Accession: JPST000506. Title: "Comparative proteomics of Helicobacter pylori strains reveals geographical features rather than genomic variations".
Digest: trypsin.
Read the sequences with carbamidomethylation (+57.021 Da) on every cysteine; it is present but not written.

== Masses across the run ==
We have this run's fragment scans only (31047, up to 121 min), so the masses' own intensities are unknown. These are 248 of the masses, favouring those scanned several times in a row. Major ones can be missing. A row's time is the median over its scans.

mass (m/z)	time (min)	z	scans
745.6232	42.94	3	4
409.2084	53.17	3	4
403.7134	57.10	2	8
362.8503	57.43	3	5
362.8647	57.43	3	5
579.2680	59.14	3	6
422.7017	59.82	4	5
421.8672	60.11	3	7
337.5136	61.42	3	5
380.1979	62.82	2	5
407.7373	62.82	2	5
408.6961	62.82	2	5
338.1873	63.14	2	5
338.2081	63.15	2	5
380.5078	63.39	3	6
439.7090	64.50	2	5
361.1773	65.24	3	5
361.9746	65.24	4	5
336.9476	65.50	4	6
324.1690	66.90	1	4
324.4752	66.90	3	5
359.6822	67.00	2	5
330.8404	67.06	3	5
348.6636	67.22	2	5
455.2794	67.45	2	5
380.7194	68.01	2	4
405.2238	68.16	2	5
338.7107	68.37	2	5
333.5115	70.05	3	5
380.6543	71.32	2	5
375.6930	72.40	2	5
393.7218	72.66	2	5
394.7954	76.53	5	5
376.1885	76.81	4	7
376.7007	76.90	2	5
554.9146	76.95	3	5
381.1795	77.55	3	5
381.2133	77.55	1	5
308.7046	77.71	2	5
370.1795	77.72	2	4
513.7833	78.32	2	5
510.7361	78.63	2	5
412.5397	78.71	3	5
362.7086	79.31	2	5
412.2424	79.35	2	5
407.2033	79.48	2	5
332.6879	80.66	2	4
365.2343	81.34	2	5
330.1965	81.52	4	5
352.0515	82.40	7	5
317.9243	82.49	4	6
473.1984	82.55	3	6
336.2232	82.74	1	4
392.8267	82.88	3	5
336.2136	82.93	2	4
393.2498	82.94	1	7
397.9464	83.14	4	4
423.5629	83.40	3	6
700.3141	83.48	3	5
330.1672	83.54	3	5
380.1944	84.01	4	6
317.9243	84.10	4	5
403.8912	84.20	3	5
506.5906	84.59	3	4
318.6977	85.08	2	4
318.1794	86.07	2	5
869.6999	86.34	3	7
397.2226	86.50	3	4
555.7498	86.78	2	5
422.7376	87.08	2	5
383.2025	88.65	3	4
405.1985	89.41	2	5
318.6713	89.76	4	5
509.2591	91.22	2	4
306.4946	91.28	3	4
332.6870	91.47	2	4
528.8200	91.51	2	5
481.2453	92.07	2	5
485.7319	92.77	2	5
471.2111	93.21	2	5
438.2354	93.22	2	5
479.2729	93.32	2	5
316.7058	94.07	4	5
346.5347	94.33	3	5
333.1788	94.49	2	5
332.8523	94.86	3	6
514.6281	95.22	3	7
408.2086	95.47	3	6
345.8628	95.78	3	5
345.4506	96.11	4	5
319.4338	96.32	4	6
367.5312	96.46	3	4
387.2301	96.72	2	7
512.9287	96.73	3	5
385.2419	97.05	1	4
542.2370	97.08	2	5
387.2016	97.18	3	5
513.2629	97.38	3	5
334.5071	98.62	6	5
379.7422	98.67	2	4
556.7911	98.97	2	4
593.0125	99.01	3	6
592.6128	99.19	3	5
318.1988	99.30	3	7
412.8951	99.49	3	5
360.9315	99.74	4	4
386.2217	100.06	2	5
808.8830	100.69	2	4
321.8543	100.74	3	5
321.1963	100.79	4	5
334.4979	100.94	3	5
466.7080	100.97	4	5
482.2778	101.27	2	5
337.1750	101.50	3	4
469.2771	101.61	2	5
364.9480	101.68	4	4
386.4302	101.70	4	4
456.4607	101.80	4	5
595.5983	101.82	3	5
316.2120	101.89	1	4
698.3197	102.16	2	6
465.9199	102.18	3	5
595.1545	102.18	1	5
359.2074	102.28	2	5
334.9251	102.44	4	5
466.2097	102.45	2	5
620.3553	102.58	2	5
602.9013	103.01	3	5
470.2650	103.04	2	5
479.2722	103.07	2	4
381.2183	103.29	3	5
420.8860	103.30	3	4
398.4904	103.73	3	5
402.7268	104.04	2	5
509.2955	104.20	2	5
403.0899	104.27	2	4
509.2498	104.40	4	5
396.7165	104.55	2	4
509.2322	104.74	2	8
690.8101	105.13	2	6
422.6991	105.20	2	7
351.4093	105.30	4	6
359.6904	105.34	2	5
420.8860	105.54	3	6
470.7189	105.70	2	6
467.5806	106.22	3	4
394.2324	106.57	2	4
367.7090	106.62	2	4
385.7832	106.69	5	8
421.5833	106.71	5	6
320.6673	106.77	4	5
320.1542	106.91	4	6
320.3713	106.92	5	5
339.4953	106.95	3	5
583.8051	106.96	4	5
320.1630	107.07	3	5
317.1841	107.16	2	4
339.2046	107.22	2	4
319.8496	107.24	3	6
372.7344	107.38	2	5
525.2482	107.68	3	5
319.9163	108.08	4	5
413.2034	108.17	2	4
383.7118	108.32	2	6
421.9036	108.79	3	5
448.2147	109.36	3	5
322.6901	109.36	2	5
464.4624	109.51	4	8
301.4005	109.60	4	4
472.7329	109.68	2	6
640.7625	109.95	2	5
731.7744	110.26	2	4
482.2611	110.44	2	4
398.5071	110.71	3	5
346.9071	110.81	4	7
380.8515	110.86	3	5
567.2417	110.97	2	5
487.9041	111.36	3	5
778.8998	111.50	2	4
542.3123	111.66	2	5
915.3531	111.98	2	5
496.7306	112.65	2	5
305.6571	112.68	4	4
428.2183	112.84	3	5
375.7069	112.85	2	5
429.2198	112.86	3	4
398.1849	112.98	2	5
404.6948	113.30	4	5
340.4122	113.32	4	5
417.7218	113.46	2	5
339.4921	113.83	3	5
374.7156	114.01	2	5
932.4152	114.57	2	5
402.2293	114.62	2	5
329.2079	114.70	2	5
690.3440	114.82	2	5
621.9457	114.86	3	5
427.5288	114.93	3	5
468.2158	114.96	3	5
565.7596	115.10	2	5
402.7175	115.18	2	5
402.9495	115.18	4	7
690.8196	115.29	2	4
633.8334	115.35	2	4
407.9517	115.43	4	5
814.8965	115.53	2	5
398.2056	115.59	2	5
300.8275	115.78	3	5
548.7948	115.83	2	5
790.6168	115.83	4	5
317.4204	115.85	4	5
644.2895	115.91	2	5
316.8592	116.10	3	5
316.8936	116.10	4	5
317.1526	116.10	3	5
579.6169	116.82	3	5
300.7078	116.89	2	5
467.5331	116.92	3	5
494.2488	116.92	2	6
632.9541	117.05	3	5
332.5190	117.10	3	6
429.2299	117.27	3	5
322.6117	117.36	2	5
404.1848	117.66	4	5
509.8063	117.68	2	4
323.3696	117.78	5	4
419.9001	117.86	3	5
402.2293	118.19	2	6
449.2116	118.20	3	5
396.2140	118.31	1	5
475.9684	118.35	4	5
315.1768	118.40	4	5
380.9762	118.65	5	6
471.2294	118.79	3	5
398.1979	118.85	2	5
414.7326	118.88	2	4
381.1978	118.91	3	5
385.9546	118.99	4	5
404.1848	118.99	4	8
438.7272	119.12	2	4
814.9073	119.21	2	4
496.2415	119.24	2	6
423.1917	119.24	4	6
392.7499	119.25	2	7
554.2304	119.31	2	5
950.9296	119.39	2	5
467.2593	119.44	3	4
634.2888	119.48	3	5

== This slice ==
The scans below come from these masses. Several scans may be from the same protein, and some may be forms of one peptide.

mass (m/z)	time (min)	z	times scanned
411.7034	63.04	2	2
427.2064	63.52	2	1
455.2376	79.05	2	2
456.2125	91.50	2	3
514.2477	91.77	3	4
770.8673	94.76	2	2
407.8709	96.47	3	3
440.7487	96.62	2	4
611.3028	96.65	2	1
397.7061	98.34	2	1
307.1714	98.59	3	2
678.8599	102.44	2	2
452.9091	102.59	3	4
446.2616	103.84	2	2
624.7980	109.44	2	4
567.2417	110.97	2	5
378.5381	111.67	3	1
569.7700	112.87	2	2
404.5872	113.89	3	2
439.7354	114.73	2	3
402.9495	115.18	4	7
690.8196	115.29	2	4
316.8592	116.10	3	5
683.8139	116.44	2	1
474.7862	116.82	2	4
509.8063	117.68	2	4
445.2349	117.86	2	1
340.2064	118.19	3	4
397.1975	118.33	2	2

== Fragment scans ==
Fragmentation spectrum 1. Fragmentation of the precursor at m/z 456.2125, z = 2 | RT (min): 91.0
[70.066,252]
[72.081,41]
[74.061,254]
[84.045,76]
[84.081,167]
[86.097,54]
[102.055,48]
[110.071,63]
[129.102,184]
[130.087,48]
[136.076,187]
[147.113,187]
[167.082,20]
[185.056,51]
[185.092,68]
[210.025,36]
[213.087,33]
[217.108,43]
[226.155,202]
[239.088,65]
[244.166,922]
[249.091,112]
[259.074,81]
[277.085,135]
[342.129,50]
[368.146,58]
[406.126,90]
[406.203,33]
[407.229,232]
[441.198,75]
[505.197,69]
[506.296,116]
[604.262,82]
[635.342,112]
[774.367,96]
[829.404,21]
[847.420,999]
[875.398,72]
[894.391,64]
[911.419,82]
Marked peaks: 70.066 -> P immonium, 72.081 -> V immonium, 84.045 -> E-H2O immonium, 84.081 -> K-NH3 immonium, 102.055 -> E immonium, 129.102 -> y1-H2O, 130.087 -> y1-NH3, 136.076 -> Y immonium, 147.113 -> y1, 213.087 -> b2-CH4SO, 226.155 -> y2-H2O, 244.166 -> y2, 249.091 -> a2, 259.074 -> b2-H2O, 277.085 -> b2, 342.129 -> b3-CH4SO, 406.126 -> b3, 407.229 -> y3, 441.198 -> b4-CH4SO, 505.197 -> b4, 506.296 -> y4, 604.262 -> b5-CH4SO, 635.342 -> y5, 911.419 -> p
Possible identities:
1. M[Oxidation]EEVYPK | near certain
From: Acetone carboxylase subunit gamma (DD776_03770, A0A496JHP5)

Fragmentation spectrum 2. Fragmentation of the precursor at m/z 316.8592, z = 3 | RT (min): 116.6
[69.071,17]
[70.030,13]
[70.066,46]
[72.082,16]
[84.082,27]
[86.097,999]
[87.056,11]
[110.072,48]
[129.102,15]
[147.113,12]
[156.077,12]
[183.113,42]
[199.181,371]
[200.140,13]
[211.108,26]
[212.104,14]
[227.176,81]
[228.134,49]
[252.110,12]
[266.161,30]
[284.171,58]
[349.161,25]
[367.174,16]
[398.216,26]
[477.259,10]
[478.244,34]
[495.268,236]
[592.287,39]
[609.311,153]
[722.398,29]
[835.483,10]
Marked peaks: 70.066 -> P immonium, 84.082 -> K-NH3 immonium, 86.097 -> L/I immonium, 87.056 -> N immonium, 110.072 -> H immonium, 129.102 -> y1-H2O, 147.113 -> y1, 199.181 -> a2, 200.140 -> int. IN-CO, 212.104 -> int. NP, 227.176 -> b2, 228.134 -> int. IN, 252.110 -> int. NH, 266.161 -> y2-H2O, 284.171 -> y2, 349.161 -> int. PNH, 398.216 -> y3, 477.259 -> y4-H2O, 478.244 -> y4-NH3, 495.268 -> y4, 592.287 -> y5-NH3, 609.311 -> y5, 722.398 -> y6, 835.483 -> y7
Possible identities:
1. LLINPNHK | near certain
From: Methyl-accepting chemotaxis protein (TlpA) (A0A6F8EBP9)

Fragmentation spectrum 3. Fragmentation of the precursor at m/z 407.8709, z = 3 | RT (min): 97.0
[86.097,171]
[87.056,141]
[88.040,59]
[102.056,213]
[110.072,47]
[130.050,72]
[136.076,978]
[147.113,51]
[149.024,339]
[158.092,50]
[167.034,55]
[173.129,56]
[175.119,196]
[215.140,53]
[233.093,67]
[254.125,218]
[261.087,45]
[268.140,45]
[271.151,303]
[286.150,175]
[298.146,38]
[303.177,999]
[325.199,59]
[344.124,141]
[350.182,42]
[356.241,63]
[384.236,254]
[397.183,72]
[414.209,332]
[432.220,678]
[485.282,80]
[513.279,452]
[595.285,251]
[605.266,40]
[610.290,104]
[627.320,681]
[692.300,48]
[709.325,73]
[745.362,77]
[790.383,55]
Marked peaks: 86.097 -> L/I immonium, 87.056 -> a1, 102.056 -> E immonium, 136.076 -> Y immonium, 158.092 -> y1-NH3, 175.119 -> y1, 254.125 -> b2-NH3, 271.151 -> b2, 286.150 -> y2-NH3, 298.146 -> y4++, 303.177 -> y2, 356.241 -> a3, 384.236 -> b3, 414.209 -> y3-H2O, 432.220 -> y3, 485.282 -> a4, 513.279 -> b4, 595.285 -> y4, 610.290 -> b5-NH3, 627.320 -> b5, 692.300 -> y5-NH3, 709.325 -> y5, 790.383 -> b6
Possible identities:
1. NRIENYEQR | near certain
From: Aconitate hydratase B (acnB, P56418)

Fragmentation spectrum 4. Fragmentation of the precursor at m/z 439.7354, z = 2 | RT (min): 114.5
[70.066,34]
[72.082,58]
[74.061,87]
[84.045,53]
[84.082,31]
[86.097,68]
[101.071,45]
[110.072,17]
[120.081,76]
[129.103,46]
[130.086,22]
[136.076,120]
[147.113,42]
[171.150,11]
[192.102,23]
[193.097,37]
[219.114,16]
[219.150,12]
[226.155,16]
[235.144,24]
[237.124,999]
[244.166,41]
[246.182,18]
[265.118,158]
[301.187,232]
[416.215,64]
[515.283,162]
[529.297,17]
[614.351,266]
Marked peaks: 70.066 -> P immonium, 72.082 -> V immonium, 74.061 -> a1, 84.082 -> K-NH3 immonium, 129.103 -> y1-H2O, 130.086 -> y1-NH3, 136.076 -> Y immonium, 147.113 -> y1, 226.155 -> y2-H2O, 237.124 -> a2, 244.166 -> y2, 265.118 -> b2, 301.187 -> y3, 416.215 -> y4, 515.283 -> y5, 614.351 -> y6
Possible identities:
1. TYVVDGPK | near certain
From: Aliphatic amidase (amiE, Q9ZME1)

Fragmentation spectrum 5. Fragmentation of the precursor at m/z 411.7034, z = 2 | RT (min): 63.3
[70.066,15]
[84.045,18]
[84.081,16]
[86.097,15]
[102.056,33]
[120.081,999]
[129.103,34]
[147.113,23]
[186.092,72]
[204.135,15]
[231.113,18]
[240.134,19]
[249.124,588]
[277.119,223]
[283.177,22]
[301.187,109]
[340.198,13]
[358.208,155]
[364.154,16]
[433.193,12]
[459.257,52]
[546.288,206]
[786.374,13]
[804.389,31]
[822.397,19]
Marked peaks: 70.066 -> P immonium, 84.045 -> E-H2O immonium, 84.081 -> K-NH3 immonium, 102.056 -> E immonium, 120.081 -> F immonium, 129.103 -> y1-H2O, 147.113 -> y1, 204.135 -> y2, 249.124 -> a2, 277.119 -> b2, 283.177 -> y3-H2O, 301.187 -> y3, 340.198 -> y4-H2O, 358.208 -> y4, 364.154 -> b3, 459.257 -> y5, 546.288 -> y6, 822.397 -> p
Possible identities:
1. FESTGPGK | near certain
From: Outer membrane protein (C2842_01640, A0AAC8MZW6)

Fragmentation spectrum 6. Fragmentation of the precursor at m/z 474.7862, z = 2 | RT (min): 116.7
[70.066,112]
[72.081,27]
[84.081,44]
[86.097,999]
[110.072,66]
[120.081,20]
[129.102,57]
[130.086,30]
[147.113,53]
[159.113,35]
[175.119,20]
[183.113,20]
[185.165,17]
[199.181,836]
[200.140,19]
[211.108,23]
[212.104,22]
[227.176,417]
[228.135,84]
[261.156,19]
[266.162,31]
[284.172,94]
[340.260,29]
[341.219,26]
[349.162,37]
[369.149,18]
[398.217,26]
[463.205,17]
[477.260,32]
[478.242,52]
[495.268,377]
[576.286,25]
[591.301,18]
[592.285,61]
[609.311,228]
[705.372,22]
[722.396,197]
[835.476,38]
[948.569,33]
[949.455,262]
Same neutral mass as scan 2, at another charge and at about the same time. Recurring here: that scan's b2, y1, y2, y3, y4, y5, y6 and y7.
Marked peaks: 70.066 -> P immonium, 84.081 -> K-NH3 immonium, 86.097 -> L/I immonium, 110.072 -> H immonium, 129.102 -> y1-H2O, 130.086 -> y1-NH3, 147.113 -> y1, 199.181 -> a2, 200.140 -> int. IN-CO, 212.104 -> int. NP, 227.176 -> b2, 228.135 -> int. IN, 266.162 -> y2-H2O, 284.172 -> y2, 340.260 -> b3, 341.219 -> int. LIN, 349.162 -> int. PNH, 398.217 -> y3, 463.205 -> int. NPNH, 477.260 -> y4-H2O, 478.242 -> y4-NH3, 495.268 -> y4, 592.285 -> y5-NH3, 609.311 -> y5, 705.372 -> y6-NH3, 722.396 -> y6, 835.476 -> y7, 948.569 -> p
Possible identities:
1. LLINPNHK | near certain
From: Methyl-accepting chemotaxis protein (TlpA) (A0A6F8EBP9)

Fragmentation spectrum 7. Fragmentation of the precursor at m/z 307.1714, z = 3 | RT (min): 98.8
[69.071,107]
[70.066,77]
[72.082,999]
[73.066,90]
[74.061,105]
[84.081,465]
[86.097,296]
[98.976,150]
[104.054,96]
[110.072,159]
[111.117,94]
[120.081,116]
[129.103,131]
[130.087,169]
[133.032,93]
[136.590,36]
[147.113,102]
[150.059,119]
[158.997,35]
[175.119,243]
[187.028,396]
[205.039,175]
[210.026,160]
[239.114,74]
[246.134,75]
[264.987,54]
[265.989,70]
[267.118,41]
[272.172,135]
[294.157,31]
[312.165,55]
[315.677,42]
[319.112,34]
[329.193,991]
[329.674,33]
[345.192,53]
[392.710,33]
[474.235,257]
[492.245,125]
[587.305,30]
Marked peaks: 70.066 -> P immonium, 72.082 -> V immonium, 74.061 -> T immonium, 84.081 -> K-NH3 immonium, 120.081 -> F immonium, 136.590 -> y2++, 175.119 -> y1, 272.172 -> y2, 312.165 -> y3-NH3, 329.193 -> y3, 474.235 -> b4-H2O, 492.245 -> b4
Possible identities:
1. KFDTVGPR | very likely
From: Protein translocase subunit SecF (secF, O26073)

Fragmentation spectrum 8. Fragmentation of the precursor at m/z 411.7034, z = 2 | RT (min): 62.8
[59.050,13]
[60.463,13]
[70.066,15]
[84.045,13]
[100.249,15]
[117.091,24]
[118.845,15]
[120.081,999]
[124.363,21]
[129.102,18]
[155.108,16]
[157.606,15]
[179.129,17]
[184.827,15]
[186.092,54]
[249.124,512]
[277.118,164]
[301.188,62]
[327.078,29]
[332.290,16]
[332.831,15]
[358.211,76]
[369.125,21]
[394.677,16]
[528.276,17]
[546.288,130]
Same precursor as scan 5. Shared peaks include that scan's b2, y3, y4 and y6.
Marked peaks: 70.066 -> P immonium, 84.045 -> E-H2O immonium, 120.081 -> F immonium, 129.102 -> y1-H2O, 249.124 -> a2, 277.118 -> b2, 301.188 -> y3, 358.211 -> y4, 528.276 -> y6-H2O, 546.288 -> y6
Possible identities:
1. FESTGPGK | very likely
From: Outer membrane protein (C2842_01640, A0AAC8MZW6)

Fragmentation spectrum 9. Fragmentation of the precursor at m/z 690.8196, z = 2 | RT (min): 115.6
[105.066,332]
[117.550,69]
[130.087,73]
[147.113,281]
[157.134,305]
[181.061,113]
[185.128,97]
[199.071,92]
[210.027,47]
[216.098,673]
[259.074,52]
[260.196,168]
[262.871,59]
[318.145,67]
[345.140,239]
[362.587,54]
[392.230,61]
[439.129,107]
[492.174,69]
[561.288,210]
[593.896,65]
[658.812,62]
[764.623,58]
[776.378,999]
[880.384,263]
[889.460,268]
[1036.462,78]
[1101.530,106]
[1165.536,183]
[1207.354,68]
Marked peaks: 130.087 -> y1-NH3, 147.113 -> y1, 199.071 -> b2-NH3, 216.098 -> b2, 260.196 -> y2, 345.140 -> b3, 492.174 -> b4, 561.288 -> y5, 776.378 -> y7, 889.460 -> y8, 1165.536 -> y10
Possible identities:
1. SQEM[Oxidation]ISQGEDIK | near certain
From: Methyl-accepting chemotaxis protein (TlpA) (A0A6F8EBP9)

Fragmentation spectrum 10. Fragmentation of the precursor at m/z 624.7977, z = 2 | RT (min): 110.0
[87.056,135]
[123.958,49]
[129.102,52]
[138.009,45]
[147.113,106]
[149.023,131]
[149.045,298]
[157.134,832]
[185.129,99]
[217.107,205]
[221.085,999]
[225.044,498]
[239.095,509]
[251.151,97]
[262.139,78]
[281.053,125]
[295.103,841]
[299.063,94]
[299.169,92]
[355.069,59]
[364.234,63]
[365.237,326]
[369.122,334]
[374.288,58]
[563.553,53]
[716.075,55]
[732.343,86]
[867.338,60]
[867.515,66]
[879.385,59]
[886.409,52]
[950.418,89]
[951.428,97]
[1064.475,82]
Marked peaks: 87.056 -> N immonium, 129.102 -> y1-H2O, 147.113 -> y1, 157.134 -> a2, 185.129 -> b2, 262.139 -> y2, 299.169 -> b3, 732.343 -> y6, 879.385 -> y7, 950.418 -> y8, 951.428 -> y8 isotope, 1064.475 -> y9
Possible identities:
1. ALNAM[Oxidation]QDNLDK | very likely
From: LapA family protein (AM496_05400, A0ABD4B5L0)

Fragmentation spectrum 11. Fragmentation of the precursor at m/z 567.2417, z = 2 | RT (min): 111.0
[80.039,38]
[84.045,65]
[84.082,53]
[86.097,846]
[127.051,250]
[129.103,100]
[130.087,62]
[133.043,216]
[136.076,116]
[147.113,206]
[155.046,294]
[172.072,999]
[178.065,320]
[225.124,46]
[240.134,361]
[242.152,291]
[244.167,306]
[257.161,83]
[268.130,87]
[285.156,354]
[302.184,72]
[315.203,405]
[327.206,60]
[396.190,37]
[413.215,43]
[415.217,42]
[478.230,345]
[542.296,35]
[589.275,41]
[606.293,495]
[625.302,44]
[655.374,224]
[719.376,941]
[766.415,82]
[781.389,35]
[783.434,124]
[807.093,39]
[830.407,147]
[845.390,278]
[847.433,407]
Marked peaks: 84.045 -> Q-NH3 immonium, 84.082 -> K-NH3 immonium, 129.103 -> y1-H2O, 130.087 -> y1-NH3, 133.043 -> a1, 136.076 -> Y immonium, 147.113 -> y1, 315.203 -> y3, 625.302 -> y5, 781.389 -> y7-CH4SO, 845.390 -> y7
Possible identities:
1. CQGYM[Oxidation]YPAK | very likely
From: Aliphatic amidase (amiE, Q9ZME1)

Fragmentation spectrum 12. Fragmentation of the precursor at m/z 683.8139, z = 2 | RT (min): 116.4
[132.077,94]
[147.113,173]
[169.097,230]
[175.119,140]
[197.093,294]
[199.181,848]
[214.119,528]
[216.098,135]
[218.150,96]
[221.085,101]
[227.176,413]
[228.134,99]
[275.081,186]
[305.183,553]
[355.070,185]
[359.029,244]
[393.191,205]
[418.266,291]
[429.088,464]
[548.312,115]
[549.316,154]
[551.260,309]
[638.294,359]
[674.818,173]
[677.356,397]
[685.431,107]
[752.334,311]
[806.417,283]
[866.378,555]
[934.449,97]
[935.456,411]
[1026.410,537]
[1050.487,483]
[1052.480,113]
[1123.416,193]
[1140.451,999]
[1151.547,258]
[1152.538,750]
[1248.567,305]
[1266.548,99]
Marked peaks: 175.119 -> y1, 199.181 -> a2, 227.176 -> b2, 228.134 -> int. LN, 275.081 -> int. NC, 393.191 -> y3, 551.260 -> y5, 638.294 -> y6, 752.334 -> y7, 866.378 -> y8, 1026.410 -> y9, 1123.416 -> y10-NH3, 1140.451 -> y10
Possible identities:
1. ILNCNNSGTSMR | near certain
From: 3-phosphoshikimate 1-carboxyvinyltransferase (aroA, A0AAE7P5K7)

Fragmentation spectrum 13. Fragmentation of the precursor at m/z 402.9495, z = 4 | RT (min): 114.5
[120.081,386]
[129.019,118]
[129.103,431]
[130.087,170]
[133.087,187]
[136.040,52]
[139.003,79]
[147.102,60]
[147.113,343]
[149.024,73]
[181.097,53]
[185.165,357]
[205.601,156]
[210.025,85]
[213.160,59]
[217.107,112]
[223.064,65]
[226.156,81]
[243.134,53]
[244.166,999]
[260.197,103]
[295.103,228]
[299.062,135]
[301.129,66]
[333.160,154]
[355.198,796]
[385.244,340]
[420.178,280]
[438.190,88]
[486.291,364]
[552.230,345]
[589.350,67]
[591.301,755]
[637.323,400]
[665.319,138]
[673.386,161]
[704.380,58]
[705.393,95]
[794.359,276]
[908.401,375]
Marked peaks: 129.103 -> y1-H2O, 130.087 -> y1-NH3, 147.113 -> y1, 226.156 -> y2-H2O, 243.134 -> int. IE, 244.166 -> y2, 301.129 -> b2, 333.160 -> b5++, 355.198 -> y3-H2O, 420.178 -> b3-H2O, 438.190 -> b3, 486.291 -> y4, 552.230 -> b4, 637.323 -> a5, 665.319 -> b5, 794.359 -> b6, 908.401 -> b7
Possible identities:
1. HYHNIENNTLEPK | near certain
From: LapA family protein (AM496_05400, A0ABD4B5L0)

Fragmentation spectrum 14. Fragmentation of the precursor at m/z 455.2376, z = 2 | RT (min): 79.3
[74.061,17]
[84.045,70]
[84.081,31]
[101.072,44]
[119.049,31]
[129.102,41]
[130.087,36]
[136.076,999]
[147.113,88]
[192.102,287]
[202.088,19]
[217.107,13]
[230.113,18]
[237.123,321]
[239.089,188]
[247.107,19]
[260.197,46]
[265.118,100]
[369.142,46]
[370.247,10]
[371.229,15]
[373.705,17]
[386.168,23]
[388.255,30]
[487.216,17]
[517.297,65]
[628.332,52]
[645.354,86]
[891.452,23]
Marked peaks: 74.061 -> T immonium, 84.045 -> E-H2O immonium, 84.081 -> K-NH3 immonium, 101.072 -> Q immonium, 129.102 -> y1-H2O, 130.087 -> y1-NH3, 136.076 -> Y immonium, 147.113 -> y1, 230.113 -> int. TQ, 237.123 -> a2, 247.107 -> b2-H2O, 260.197 -> y2, 265.118 -> b2, 370.247 -> y3-H2O, 371.229 -> y3-NH3, 373.705 -> y6++, 386.168 -> int. QEQ, 388.255 -> y3, 487.216 -> int. TQEQ, 517.297 -> y4, 628.332 -> y5-NH3, 645.354 -> y5
Possible identities:
1. YTQEQIK | near certain
From: Acetone carboxylase subunit gamma (DD776_03770, A0A496JHP5)

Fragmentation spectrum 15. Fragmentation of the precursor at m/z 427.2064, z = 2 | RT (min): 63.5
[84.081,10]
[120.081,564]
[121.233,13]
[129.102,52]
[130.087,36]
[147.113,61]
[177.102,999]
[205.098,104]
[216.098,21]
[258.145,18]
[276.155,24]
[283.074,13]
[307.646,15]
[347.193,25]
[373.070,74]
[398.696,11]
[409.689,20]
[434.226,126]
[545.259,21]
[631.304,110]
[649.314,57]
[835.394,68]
Marked peaks: 84.081 -> K-NH3 immonium, 120.081 -> F immonium, 129.102 -> y1-H2O, 130.087 -> y1-NH3, 147.113 -> y1, 177.102 -> a2, 205.098 -> b2, 216.098 -> int. SQ, 258.145 -> y2-H2O, 276.155 -> y2, 347.193 -> y3, 398.696 -> y7++, 434.226 -> y4, 545.259 -> y5-NH3, 631.304 -> y6-H2O, 649.314 -> y6
Possible identities:
1. GFSQSAEK | near certain
From: PorB subunit of pyruvate:flavodoxin oxidoreductase (porB, O68224)

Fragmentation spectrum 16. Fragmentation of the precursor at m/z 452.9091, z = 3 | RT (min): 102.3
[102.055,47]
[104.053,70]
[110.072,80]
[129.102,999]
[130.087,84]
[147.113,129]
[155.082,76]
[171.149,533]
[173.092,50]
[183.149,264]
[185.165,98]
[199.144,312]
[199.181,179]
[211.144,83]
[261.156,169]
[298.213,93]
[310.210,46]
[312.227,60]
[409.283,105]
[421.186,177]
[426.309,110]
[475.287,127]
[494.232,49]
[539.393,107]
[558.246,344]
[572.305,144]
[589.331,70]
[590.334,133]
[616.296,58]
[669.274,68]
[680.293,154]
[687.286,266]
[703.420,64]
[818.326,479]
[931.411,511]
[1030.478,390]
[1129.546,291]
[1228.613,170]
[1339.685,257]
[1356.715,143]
Marked peaks: 102.055 -> E immonium, 104.053 -> M immonium, 110.072 -> H immonium, 129.102 -> y1-H2O, 130.087 -> y1-NH3, 147.113 -> y1, 171.149 -> int. VV-CO, 199.144 -> int. VV, 211.144 -> b2-NH3, 261.156 -> y2, 298.213 -> int. VVV, 310.210 -> b3-NH3, 312.227 -> int. VVI, 409.283 -> b4-NH3, 421.186 -> y3, 426.309 -> b4, 539.393 -> b5, 558.246 -> y4, 669.274 -> y5-H2O, 687.286 -> y5, 818.326 -> y6, 931.411 -> y7, 1030.478 -> y8, 1129.546 -> y9, 1228.613 -> y10, 1356.715 -> p
Possible identities:
1. KVVVIMEHCNK | near certain
From: Succinyl-CoA:3-ketoacid coenzyme A transferase subunit B (F7218_07415, A0A7K1P2N7)

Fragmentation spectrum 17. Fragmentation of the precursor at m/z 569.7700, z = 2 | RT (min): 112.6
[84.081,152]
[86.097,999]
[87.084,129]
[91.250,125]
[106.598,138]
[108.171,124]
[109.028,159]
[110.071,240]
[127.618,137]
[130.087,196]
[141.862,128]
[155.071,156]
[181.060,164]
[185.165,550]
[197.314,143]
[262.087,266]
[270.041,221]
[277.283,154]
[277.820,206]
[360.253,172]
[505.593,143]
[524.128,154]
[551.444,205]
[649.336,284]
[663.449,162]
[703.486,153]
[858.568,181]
Marked peaks: no ion series assigned
Possible identities: no peptide assigned

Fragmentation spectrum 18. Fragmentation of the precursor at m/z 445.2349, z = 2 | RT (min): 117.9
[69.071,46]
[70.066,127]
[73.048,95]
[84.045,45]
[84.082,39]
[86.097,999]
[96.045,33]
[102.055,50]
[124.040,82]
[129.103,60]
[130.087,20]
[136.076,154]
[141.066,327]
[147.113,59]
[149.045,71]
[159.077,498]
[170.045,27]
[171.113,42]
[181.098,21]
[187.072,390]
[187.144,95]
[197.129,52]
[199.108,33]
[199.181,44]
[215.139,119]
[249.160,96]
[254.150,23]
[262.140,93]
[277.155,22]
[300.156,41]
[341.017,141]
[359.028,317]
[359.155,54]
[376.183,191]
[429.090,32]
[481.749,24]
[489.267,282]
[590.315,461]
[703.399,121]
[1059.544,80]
Marked peaks: 84.045 -> E-H2O immonium, 84.082 -> K-NH3 immonium, 86.097 -> L/I immonium, 102.055 -> E immonium, 129.103 -> y1-H2O, 130.087 -> y1-NH3, 147.113 -> y1, 159.077 -> a2, 187.072 -> b2, 187.144 -> int. IT-CO, 197.129 -> int. IT-H2O, 215.139 -> int. IT, 262.140 -> y2, 300.156 -> b3, 359.155 -> y3-NH3, 376.183 -> y3, 489.267 -> y4, 590.315 -> y5, 703.399 -> y6
Possible identities:
1. GEITLNDK | near certain
From: Aconitate hydratase B (acnB, P56418)

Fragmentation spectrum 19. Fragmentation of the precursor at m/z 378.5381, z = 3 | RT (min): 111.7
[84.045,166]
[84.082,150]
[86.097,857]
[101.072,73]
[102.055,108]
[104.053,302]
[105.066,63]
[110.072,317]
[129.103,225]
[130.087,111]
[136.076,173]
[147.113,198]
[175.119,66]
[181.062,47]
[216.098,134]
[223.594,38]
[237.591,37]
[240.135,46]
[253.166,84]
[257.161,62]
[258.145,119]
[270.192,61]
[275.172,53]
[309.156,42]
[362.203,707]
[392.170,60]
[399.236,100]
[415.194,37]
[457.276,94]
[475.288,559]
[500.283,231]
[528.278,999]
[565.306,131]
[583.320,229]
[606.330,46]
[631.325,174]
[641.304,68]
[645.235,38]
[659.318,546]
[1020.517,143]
Marked peaks: 84.045 -> E-H2O immonium, 84.082 -> K-NH3 immonium, 86.097 -> L/I immonium, 101.072 -> Q immonium, 102.055 -> E immonium, 104.053 -> M immonium, 129.103 -> y1-H2O, 130.087 -> y1-NH3, 147.113 -> y1, 216.098 -> int. SQ, 253.166 -> b2-NH3, 257.161 -> y2-H2O, 258.145 -> y2-NH3, 270.192 -> b2, 275.172 -> y2, 362.203 -> y3, 399.236 -> b3, 415.194 -> int. REE, 457.276 -> y4-H2O, 475.288 -> y4, 500.283 -> a4, 528.278 -> b4, 606.330 -> y5, 631.325 -> a5, 641.304 -> b5-H2O, 659.318 -> b5, 1020.517 -> y8
Possible identities:
1. IREEMLSQK | near certain
From: Protein translocase subunit SecF (secF, O26073)

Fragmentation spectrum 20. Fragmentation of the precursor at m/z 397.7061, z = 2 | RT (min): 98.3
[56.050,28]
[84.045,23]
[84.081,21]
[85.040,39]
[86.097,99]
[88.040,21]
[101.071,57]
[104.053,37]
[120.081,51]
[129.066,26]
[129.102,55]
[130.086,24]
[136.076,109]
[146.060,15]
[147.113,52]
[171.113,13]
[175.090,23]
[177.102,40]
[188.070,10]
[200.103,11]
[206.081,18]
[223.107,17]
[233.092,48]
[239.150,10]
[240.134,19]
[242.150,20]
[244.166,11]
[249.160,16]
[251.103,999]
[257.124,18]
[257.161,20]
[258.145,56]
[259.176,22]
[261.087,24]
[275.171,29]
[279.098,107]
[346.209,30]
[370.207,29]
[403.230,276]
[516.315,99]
Marked peaks: 84.045 -> Q-NH3 immonium, 84.081 -> K-NH3 immonium, 86.097 -> L/I immonium, 88.040 -> a1, 101.071 -> Q immonium, 129.066 -> int. GA, 129.102 -> y1-H2O, 130.086 -> y1-NH3, 136.076 -> Y immonium, 147.113 -> y1, 171.113 -> int. LG, 200.103 -> int. AQ, 242.150 -> int. LGA, 251.103 -> a2, 257.124 -> int. GAQ, 257.161 -> y2-H2O, 258.145 -> y2-NH3, 261.087 -> b2-H2O, 275.171 -> y2, 279.098 -> b2, 346.209 -> y3, 370.207 -> int. LGAQ, 403.230 -> y4, 516.315 -> y5
Possible identities:
1. DYLGAQK | near certain
From: PorB subunit of pyruvate:flavodoxin oxidoreductase (porB, O68224)

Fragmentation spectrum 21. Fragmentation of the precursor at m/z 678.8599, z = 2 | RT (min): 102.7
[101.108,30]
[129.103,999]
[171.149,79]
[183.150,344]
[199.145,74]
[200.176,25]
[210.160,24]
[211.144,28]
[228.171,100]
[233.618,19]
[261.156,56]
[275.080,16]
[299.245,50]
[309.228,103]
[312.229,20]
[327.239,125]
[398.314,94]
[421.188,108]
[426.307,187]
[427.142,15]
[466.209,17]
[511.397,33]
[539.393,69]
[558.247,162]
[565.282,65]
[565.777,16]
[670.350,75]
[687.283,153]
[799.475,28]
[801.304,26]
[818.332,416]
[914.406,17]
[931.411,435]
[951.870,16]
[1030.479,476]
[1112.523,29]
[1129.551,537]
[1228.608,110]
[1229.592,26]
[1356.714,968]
The same neutral mass as scan 16, at another charge and at about the same time. Shared peaks include that scan's y3, y4, y5, y6, y7, y8, y9 and y10.
Marked peaks: 101.108 -> a1, 129.103 -> y1-H2O, 171.149 -> int. VV-CO, 199.145 -> int. VV, 200.176 -> a2, 210.160 -> b2-H2O, 211.144 -> b2-NH3, 228.171 -> b2, 261.156 -> y2, 275.080 -> int. CN, 299.245 -> a3, 309.228 -> b3-H2O, 312.229 -> int. VVI, 327.239 -> b3, 398.314 -> a4, 421.188 -> y3, 426.307 -> b4, 427.142 -> int. EHC, 466.209 -> y7++, 511.397 -> a5, 539.393 -> b5, 558.247 -> y4, 565.282 -> y9++, 670.350 -> p-NH3++, 687.283 -> y5, 799.475 -> b7, 801.304 -> y6-NH3, 818.332 -> y6, 931.411 -> y7, 1030.479 -> y8, 1112.523 -> y9-NH3, 1129.551 -> y9, 1228.608 -> y10, 1356.714 -> p
Possible identities:
1. KVVVIMEHCNK | near certain
From: Succinyl-CoA:3-ketoacid coenzyme A transferase subunit B (F7218_07415, A0A7K1P2N7)

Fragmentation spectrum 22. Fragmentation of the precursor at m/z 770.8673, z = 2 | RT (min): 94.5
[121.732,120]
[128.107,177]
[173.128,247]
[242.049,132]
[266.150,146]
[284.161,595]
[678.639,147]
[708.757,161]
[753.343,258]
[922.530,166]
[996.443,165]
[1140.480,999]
Marked peaks: 173.128 -> a2, 284.161 -> b3-H2O, 753.343 -> y7, 996.443 -> y9, 1140.480 -> y11
Possible identities:
1. VTTVGSQDTTGAM[Oxidation]TR | toss-up
From: Aconitate hydratase B (acnB, P56418), if the peptide is right

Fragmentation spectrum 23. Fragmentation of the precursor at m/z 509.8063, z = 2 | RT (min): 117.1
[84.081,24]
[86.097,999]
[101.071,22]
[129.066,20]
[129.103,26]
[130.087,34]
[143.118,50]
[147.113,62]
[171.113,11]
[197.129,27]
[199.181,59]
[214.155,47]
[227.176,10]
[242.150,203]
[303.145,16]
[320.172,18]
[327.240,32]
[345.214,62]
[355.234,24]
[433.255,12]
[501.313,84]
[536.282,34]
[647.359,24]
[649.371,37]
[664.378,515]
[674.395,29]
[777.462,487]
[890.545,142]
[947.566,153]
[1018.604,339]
Marked peaks: 84.081 -> K-NH3 immonium, 86.097 -> L/I immonium, 101.071 -> a2, 129.066 -> b2, 129.103 -> y1-H2O, 130.087 -> y1-NH3, 143.118 -> int. GI-CO, 147.113 -> y1, 171.113 -> int. GI, 199.181 -> int. II-CO, 214.155 -> a3, 227.176 -> int. II, 242.150 -> b3, 320.172 -> int. YR, 327.240 -> a4, 345.214 -> y3, 355.234 -> b4, 433.255 -> int. IYR, 501.313 -> y4, 664.378 -> y5, 674.395 -> b6, 777.462 -> y6, 890.545 -> y7, 947.566 -> y8, 1018.604 -> p
Possible identities:
1. AGIIYRPTK | near certain
From: Outer membrane beta-barrel protein HofC (BIZ48_07650, A0A1Q9JBT2)

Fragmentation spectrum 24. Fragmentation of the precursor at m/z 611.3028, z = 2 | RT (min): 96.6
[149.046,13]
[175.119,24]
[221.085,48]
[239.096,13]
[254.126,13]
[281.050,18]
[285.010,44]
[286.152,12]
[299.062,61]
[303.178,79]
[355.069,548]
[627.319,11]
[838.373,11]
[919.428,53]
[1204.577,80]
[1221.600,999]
The same neutral mass as scan 3, in a different charge state and at about the same time. The peaks in common include scan 3's b5, y1 and y2.
Marked peaks: 175.119 -> y1, 254.126 -> b2-NH3, 286.152 -> y2-NH3, 303.178 -> y2, 627.319 -> b5, 838.373 -> y6, 919.428 -> b7, 1221.600 -> p
Possible identities:
1. NRIENYEQR | very likely
From: Aconitate hydratase B (acnB, P56418)

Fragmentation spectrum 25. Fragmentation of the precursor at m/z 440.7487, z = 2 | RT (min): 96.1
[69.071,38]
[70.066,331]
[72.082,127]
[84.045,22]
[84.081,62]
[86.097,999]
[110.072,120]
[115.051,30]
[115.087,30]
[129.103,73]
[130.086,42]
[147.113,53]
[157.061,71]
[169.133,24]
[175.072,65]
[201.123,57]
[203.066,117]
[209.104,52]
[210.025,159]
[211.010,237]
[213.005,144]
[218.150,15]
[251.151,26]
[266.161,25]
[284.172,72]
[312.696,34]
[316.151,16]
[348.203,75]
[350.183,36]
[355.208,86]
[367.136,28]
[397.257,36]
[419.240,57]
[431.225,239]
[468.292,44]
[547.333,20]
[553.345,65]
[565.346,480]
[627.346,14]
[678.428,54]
Marked peaks: 70.066 -> P immonium, 84.081 -> K-NH3 immonium, 86.097 -> L/I immonium, 110.072 -> H immonium, 129.103 -> y1-H2O, 130.086 -> y1-NH3, 147.113 -> y1, 175.072 -> a2, 201.123 -> y2-NH3, 203.066 -> b2, 209.104 -> int. HA, 218.150 -> y2, 251.151 -> int. LH, 316.151 -> b3, 348.203 -> int. PLH, 355.208 -> y3, 419.240 -> int. PLHA, 468.292 -> y4, 565.346 -> y5, 678.428 -> y6
Possible identities:
1. SDIPLHAK | near certain
From: Aconitate hydratase B (acnB, P56418)
Another precursor seems to contribute: KGSSAPVAAGVIHK (3+, m/z 441.26): 284.172 -> y2, 397.257 -> y3, 431.225 -> b5, 553.345 -> y5, 627.346 -> b7

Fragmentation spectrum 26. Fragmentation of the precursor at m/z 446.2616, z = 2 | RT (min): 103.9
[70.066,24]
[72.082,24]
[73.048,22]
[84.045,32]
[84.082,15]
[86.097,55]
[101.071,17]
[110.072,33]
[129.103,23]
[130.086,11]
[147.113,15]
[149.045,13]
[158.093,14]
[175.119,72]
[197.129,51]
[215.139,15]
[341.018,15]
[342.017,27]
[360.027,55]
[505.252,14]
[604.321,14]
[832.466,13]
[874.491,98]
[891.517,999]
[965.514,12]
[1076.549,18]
Marked peaks: 72.082 -> V immonium, 84.045 -> Q-NH3 immonium, 86.097 -> L/I immonium, 101.071 -> Q immonium, 158.093 -> y1-NH3, 175.119 -> y1, 505.252 -> b4, 604.321 -> b5, 891.517 -> p
Possible identities:
1. RGYQVLR | very likely
From: Neuraminyllactose-binding hemagglutinin (BB468_07300, A0AB36S200)

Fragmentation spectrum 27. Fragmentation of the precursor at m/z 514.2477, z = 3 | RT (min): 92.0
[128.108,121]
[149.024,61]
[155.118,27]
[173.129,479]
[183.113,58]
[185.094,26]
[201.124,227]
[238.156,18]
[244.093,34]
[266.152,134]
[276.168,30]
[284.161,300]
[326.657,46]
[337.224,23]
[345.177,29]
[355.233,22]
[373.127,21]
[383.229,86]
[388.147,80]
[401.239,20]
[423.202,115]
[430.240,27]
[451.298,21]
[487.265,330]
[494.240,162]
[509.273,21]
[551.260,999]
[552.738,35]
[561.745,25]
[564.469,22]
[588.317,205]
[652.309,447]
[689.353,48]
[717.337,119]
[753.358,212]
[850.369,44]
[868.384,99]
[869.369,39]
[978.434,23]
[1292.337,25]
Marked peaks: 173.129 -> a2, 183.113 -> b2-H2O, 201.124 -> b2, 244.093 -> int. QD, 276.168 -> y2, 284.161 -> b3-H2O, 326.657 -> y6++, 345.177 -> int. TVGS, 383.229 -> b4-H2O, 388.147 -> int. GSQD, 401.239 -> b4, 423.202 -> y3, 430.240 -> y4-CH4SO, 487.265 -> y5-CH4SO, 494.240 -> y4, 551.260 -> y5, 561.745 -> y11-H2O++, 652.309 -> y6, 753.358 -> y7, 850.369 -> y8-H2O, 868.384 -> y8, 978.434 -> y9-H2O
Possible identities:
1. VTTVGSQDTTGAM[Oxidation]TR | near certain
From: Aconitate hydratase B (acnB, P56418)

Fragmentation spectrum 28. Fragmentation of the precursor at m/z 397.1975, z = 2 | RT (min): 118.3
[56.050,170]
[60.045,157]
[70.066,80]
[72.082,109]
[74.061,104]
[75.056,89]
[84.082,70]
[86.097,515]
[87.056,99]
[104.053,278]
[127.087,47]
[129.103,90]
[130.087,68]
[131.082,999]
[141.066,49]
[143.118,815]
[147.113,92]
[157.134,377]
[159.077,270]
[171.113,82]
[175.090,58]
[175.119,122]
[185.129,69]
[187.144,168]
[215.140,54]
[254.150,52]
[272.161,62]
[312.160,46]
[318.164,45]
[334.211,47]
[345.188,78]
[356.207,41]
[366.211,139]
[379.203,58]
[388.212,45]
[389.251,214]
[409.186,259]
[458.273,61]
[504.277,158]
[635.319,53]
Marked peaks: 60.045 -> a1, 74.061 -> T immonium, 86.097 -> L/I immonium, 104.053 -> M immonium, 131.082 -> a2, 141.066 -> b2-H2O, 159.077 -> b2, 175.119 -> y1, 187.144 -> int. TL-CO, 215.140 -> int. TL, 318.164 -> y5++, 389.251 -> y3, 504.277 -> y4, 635.319 -> y5
Possible identities:
1. SAMDTLR | very likely
From: Iron-sulfur cluster-binding protein (DD776_01115, A0A438W3E0)

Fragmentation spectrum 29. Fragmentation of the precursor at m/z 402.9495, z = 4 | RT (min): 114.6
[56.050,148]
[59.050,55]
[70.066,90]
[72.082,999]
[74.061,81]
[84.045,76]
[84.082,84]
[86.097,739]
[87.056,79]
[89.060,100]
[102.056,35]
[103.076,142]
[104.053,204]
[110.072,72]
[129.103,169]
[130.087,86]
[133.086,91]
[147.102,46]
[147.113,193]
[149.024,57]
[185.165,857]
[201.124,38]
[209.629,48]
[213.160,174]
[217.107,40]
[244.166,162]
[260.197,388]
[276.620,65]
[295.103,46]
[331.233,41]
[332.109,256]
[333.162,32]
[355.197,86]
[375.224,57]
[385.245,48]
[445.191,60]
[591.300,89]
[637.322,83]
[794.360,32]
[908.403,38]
Same precursor as scan 13 and at about the same time. Shared peaks include that scan's b5++, b6, b7, y1 and y2.
Marked peaks: 70.066 -> P immonium, 74.061 -> y1++, 84.045 -> E-H2O immonium, 84.082 -> K-NH3 immonium, 86.097 -> L/I immonium, 87.056 -> N immonium, 102.056 -> E immonium, 110.072 -> H immonium, 129.103 -> y1-H2O, 130.087 -> y1-NH3, 147.113 -> y1, 244.166 -> y2, 276.620 -> b4++, 333.162 -> b5++, 355.197 -> y3-H2O, 794.360 -> b6, 908.403 -> b7
Possible identities:
1. HYHNIENNTLEPK | near certain
From: LapA family protein (AM496_05400, A0ABD4B5L0)

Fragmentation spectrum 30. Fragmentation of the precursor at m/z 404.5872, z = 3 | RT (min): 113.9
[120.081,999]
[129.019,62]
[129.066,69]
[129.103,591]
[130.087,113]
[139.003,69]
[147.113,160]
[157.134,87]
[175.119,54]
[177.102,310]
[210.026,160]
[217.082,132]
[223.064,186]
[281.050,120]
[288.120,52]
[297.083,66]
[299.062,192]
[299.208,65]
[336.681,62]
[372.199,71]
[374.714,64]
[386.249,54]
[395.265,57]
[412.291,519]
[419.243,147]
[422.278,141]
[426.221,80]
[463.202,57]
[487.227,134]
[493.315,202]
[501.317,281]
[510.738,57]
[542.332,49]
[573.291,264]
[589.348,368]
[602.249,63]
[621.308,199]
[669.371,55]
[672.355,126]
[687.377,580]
Marked peaks: 129.103 -> y1-H2O, 130.087 -> y1-NH3, 147.113 -> y1, 288.120 -> int. GET, 299.208 -> b3, 395.265 -> b4-NH3, 412.291 -> b4, 501.317 -> y4, 542.332 -> y10++, 669.371 -> y6-H2O, 687.377 -> y6
Possible identities:
1. KGILIGETRPK | near certain
From: Polymer-forming cytoskeletal family protein (CV728_08170, A0A2T6VND7)
Another precursor seems to contribute: SRGADDNEVVFHNR (4+, m/z 404.69): 175.119 -> y1, 372.199 -> b4, 426.221 -> y3, 487.227 -> b5, 573.291 -> y4, 672.355 -> y5

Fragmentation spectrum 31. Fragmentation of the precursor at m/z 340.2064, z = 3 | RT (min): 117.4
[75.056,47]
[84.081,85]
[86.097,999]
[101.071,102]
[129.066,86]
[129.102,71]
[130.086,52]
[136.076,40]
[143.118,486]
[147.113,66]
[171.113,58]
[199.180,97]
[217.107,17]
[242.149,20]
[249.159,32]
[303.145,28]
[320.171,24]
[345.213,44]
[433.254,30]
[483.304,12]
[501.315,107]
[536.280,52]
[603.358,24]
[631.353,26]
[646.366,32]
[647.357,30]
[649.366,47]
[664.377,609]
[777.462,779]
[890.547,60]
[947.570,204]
The same neutral mass as scan 23, in a different charge state and at about the same time. The peaks in common include scan 23's b3, y1, y3, y4, y5, y6, y7 and y8.
Marked peaks: 84.081 -> K-NH3 immonium, 86.097 -> L/I immonium, 101.071 -> a2, 129.066 -> b2, 129.102 -> y1-H2O, 130.086 -> y1-NH3, 136.076 -> Y immonium, 143.118 -> int. GI-CO, 147.113 -> y1, 171.113 -> int. GI, 242.149 -> b3, 320.171 -> int. YR, 345.213 -> y3, 433.254 -> int. IYR, 483.304 -> y4-H2O, 501.315 -> y4, 646.366 -> y5-H2O, 647.357 -> y5-NH3, 664.377 -> y5, 777.462 -> y6, 890.547 -> y7, 947.570 -> y8
Possible identities:
1. AGIIYRPTK | near certain
From: Outer membrane beta-barrel protein HofC (BIZ48_07650, A0A1Q9JBT2)

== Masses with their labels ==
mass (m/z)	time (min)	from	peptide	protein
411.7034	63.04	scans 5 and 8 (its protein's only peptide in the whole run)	FESTGPGK	Outer membrane protein (A0AAC8MZW6) (rests on one peptide)
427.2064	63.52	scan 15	GFSQSAEK	porB
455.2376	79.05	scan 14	YTQEQIK	Acetone carboxylase subunit gamma (A0A496JHP5)
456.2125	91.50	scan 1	M[Oxidation]EEVYPK	Acetone carboxylase subunit gamma (A0A496JHP5)
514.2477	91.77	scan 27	VTTVGSQDTTGAM[Oxidation]TR	acnB
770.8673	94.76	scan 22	VTTVGSQDTTGAM[Oxidation]TR (uncertain)	acnB, if the peptide is right
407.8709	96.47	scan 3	NRIENYEQR	acnB
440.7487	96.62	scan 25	SDIPLHAK	acnB
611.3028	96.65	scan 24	NRIENYEQR	acnB
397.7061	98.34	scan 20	DYLGAQK	porB
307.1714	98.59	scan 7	KFDTVGPR	secF
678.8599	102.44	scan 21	KVVVIMEHCNK	Succinyl-CoA:3-ketoacid coenzyme A transferase subunit B (A0A7K1P2N7)
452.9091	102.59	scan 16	KVVVIMEHCNK	Succinyl-CoA:3-ketoacid coenzyme A transferase subunit B (A0A7K1P2N7)
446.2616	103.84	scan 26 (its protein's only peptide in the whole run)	RGYQVLR	Neuraminyllactose-binding hemagglutinin (A0AB36S200) (rests on one peptide)
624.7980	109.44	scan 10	ALNAM[Oxidation]QDNLDK	LapA family protein (A0ABD4B5L0)
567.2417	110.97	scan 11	CQGYM[Oxidation]YPAK	amiE
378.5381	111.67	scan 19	IREEMLSQK	secF
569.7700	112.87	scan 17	unlabelled	-
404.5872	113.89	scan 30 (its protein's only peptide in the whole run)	KGILIGETRPK	Polymer-forming cytoskeletal family protein (A0A2T6VND7) (rests on one peptide)
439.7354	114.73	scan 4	TYVVDGPK	amiE
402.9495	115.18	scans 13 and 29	HYHNIENNTLEPK	LapA family protein (A0ABD4B5L0)
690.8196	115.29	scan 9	SQEM[Oxidation]ISQGEDIK	Methyl-accepting chemotaxis protein (TlpA) (A0A6F8EBP9)
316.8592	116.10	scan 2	LLINPNHK	Methyl-accepting chemotaxis protein (TlpA) (A0A6F8EBP9)
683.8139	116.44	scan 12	ILNCNNSGTSMR	aroA
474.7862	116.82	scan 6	LLINPNHK	Methyl-accepting chemotaxis protein (TlpA) (A0A6F8EBP9)
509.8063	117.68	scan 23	AGIIYRPTK	Outer membrane beta-barrel protein HofC (A0A1Q9JBT2)
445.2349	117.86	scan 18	GEITLNDK	acnB
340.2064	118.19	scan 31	AGIIYRPTK	Outer membrane beta-barrel protein HofC (A0A1Q9JBT2)
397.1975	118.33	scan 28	SAMDTLR	Iron-sulfur cluster-binding protein (A0A438W3E0)

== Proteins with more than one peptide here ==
- Scans 1 and 14: 2 peptides of Acetone carboxylase subunit gamma (DD776_03770, A0A496JHP5). These scans cover residues 6-12 and 104-110 of its 168 residues.
- Scans 2, 6 and 9: 2 peptides of Methyl-accepting chemotaxis protein (TlpA) (A0A6F8EBP9). These scans cover residues 149-156 and 474-485 of its 612 residues.
- Scans 3, 18, 24, 25 and 27: 4 peptides of Aconitate hydratase B (acnB, P56418). These scans cover residues 195-202, 207-215, 307-314 and 399-413 of its 852 residues. Scan 22 may belong here too.
- Scans 4 and 11: 2 peptides of Aliphatic amidase (amiE, Q9ZME1). These scans cover residues 149-156 and 188-196 of its 339 residues.
- Scans 7 and 19: 2 peptides of Protein translocase subunit SecF (secF, O26073). These scans cover residues 121-128 and 212-220 of its 323 residues.
- Scans 10, 13 and 29: 2 peptides of LapA family protein (AM496_05400, A0ABD4B5L0). These scans cover residues 135-147 and 209-219 of its 337 residues.
- Scans 15 and 20: 2 peptides of PorB subunit of pyruvate:flavodoxin oxidoreductase (porB, O68224). These scans cover residues 10-17 and 272-278 of its 328 residues.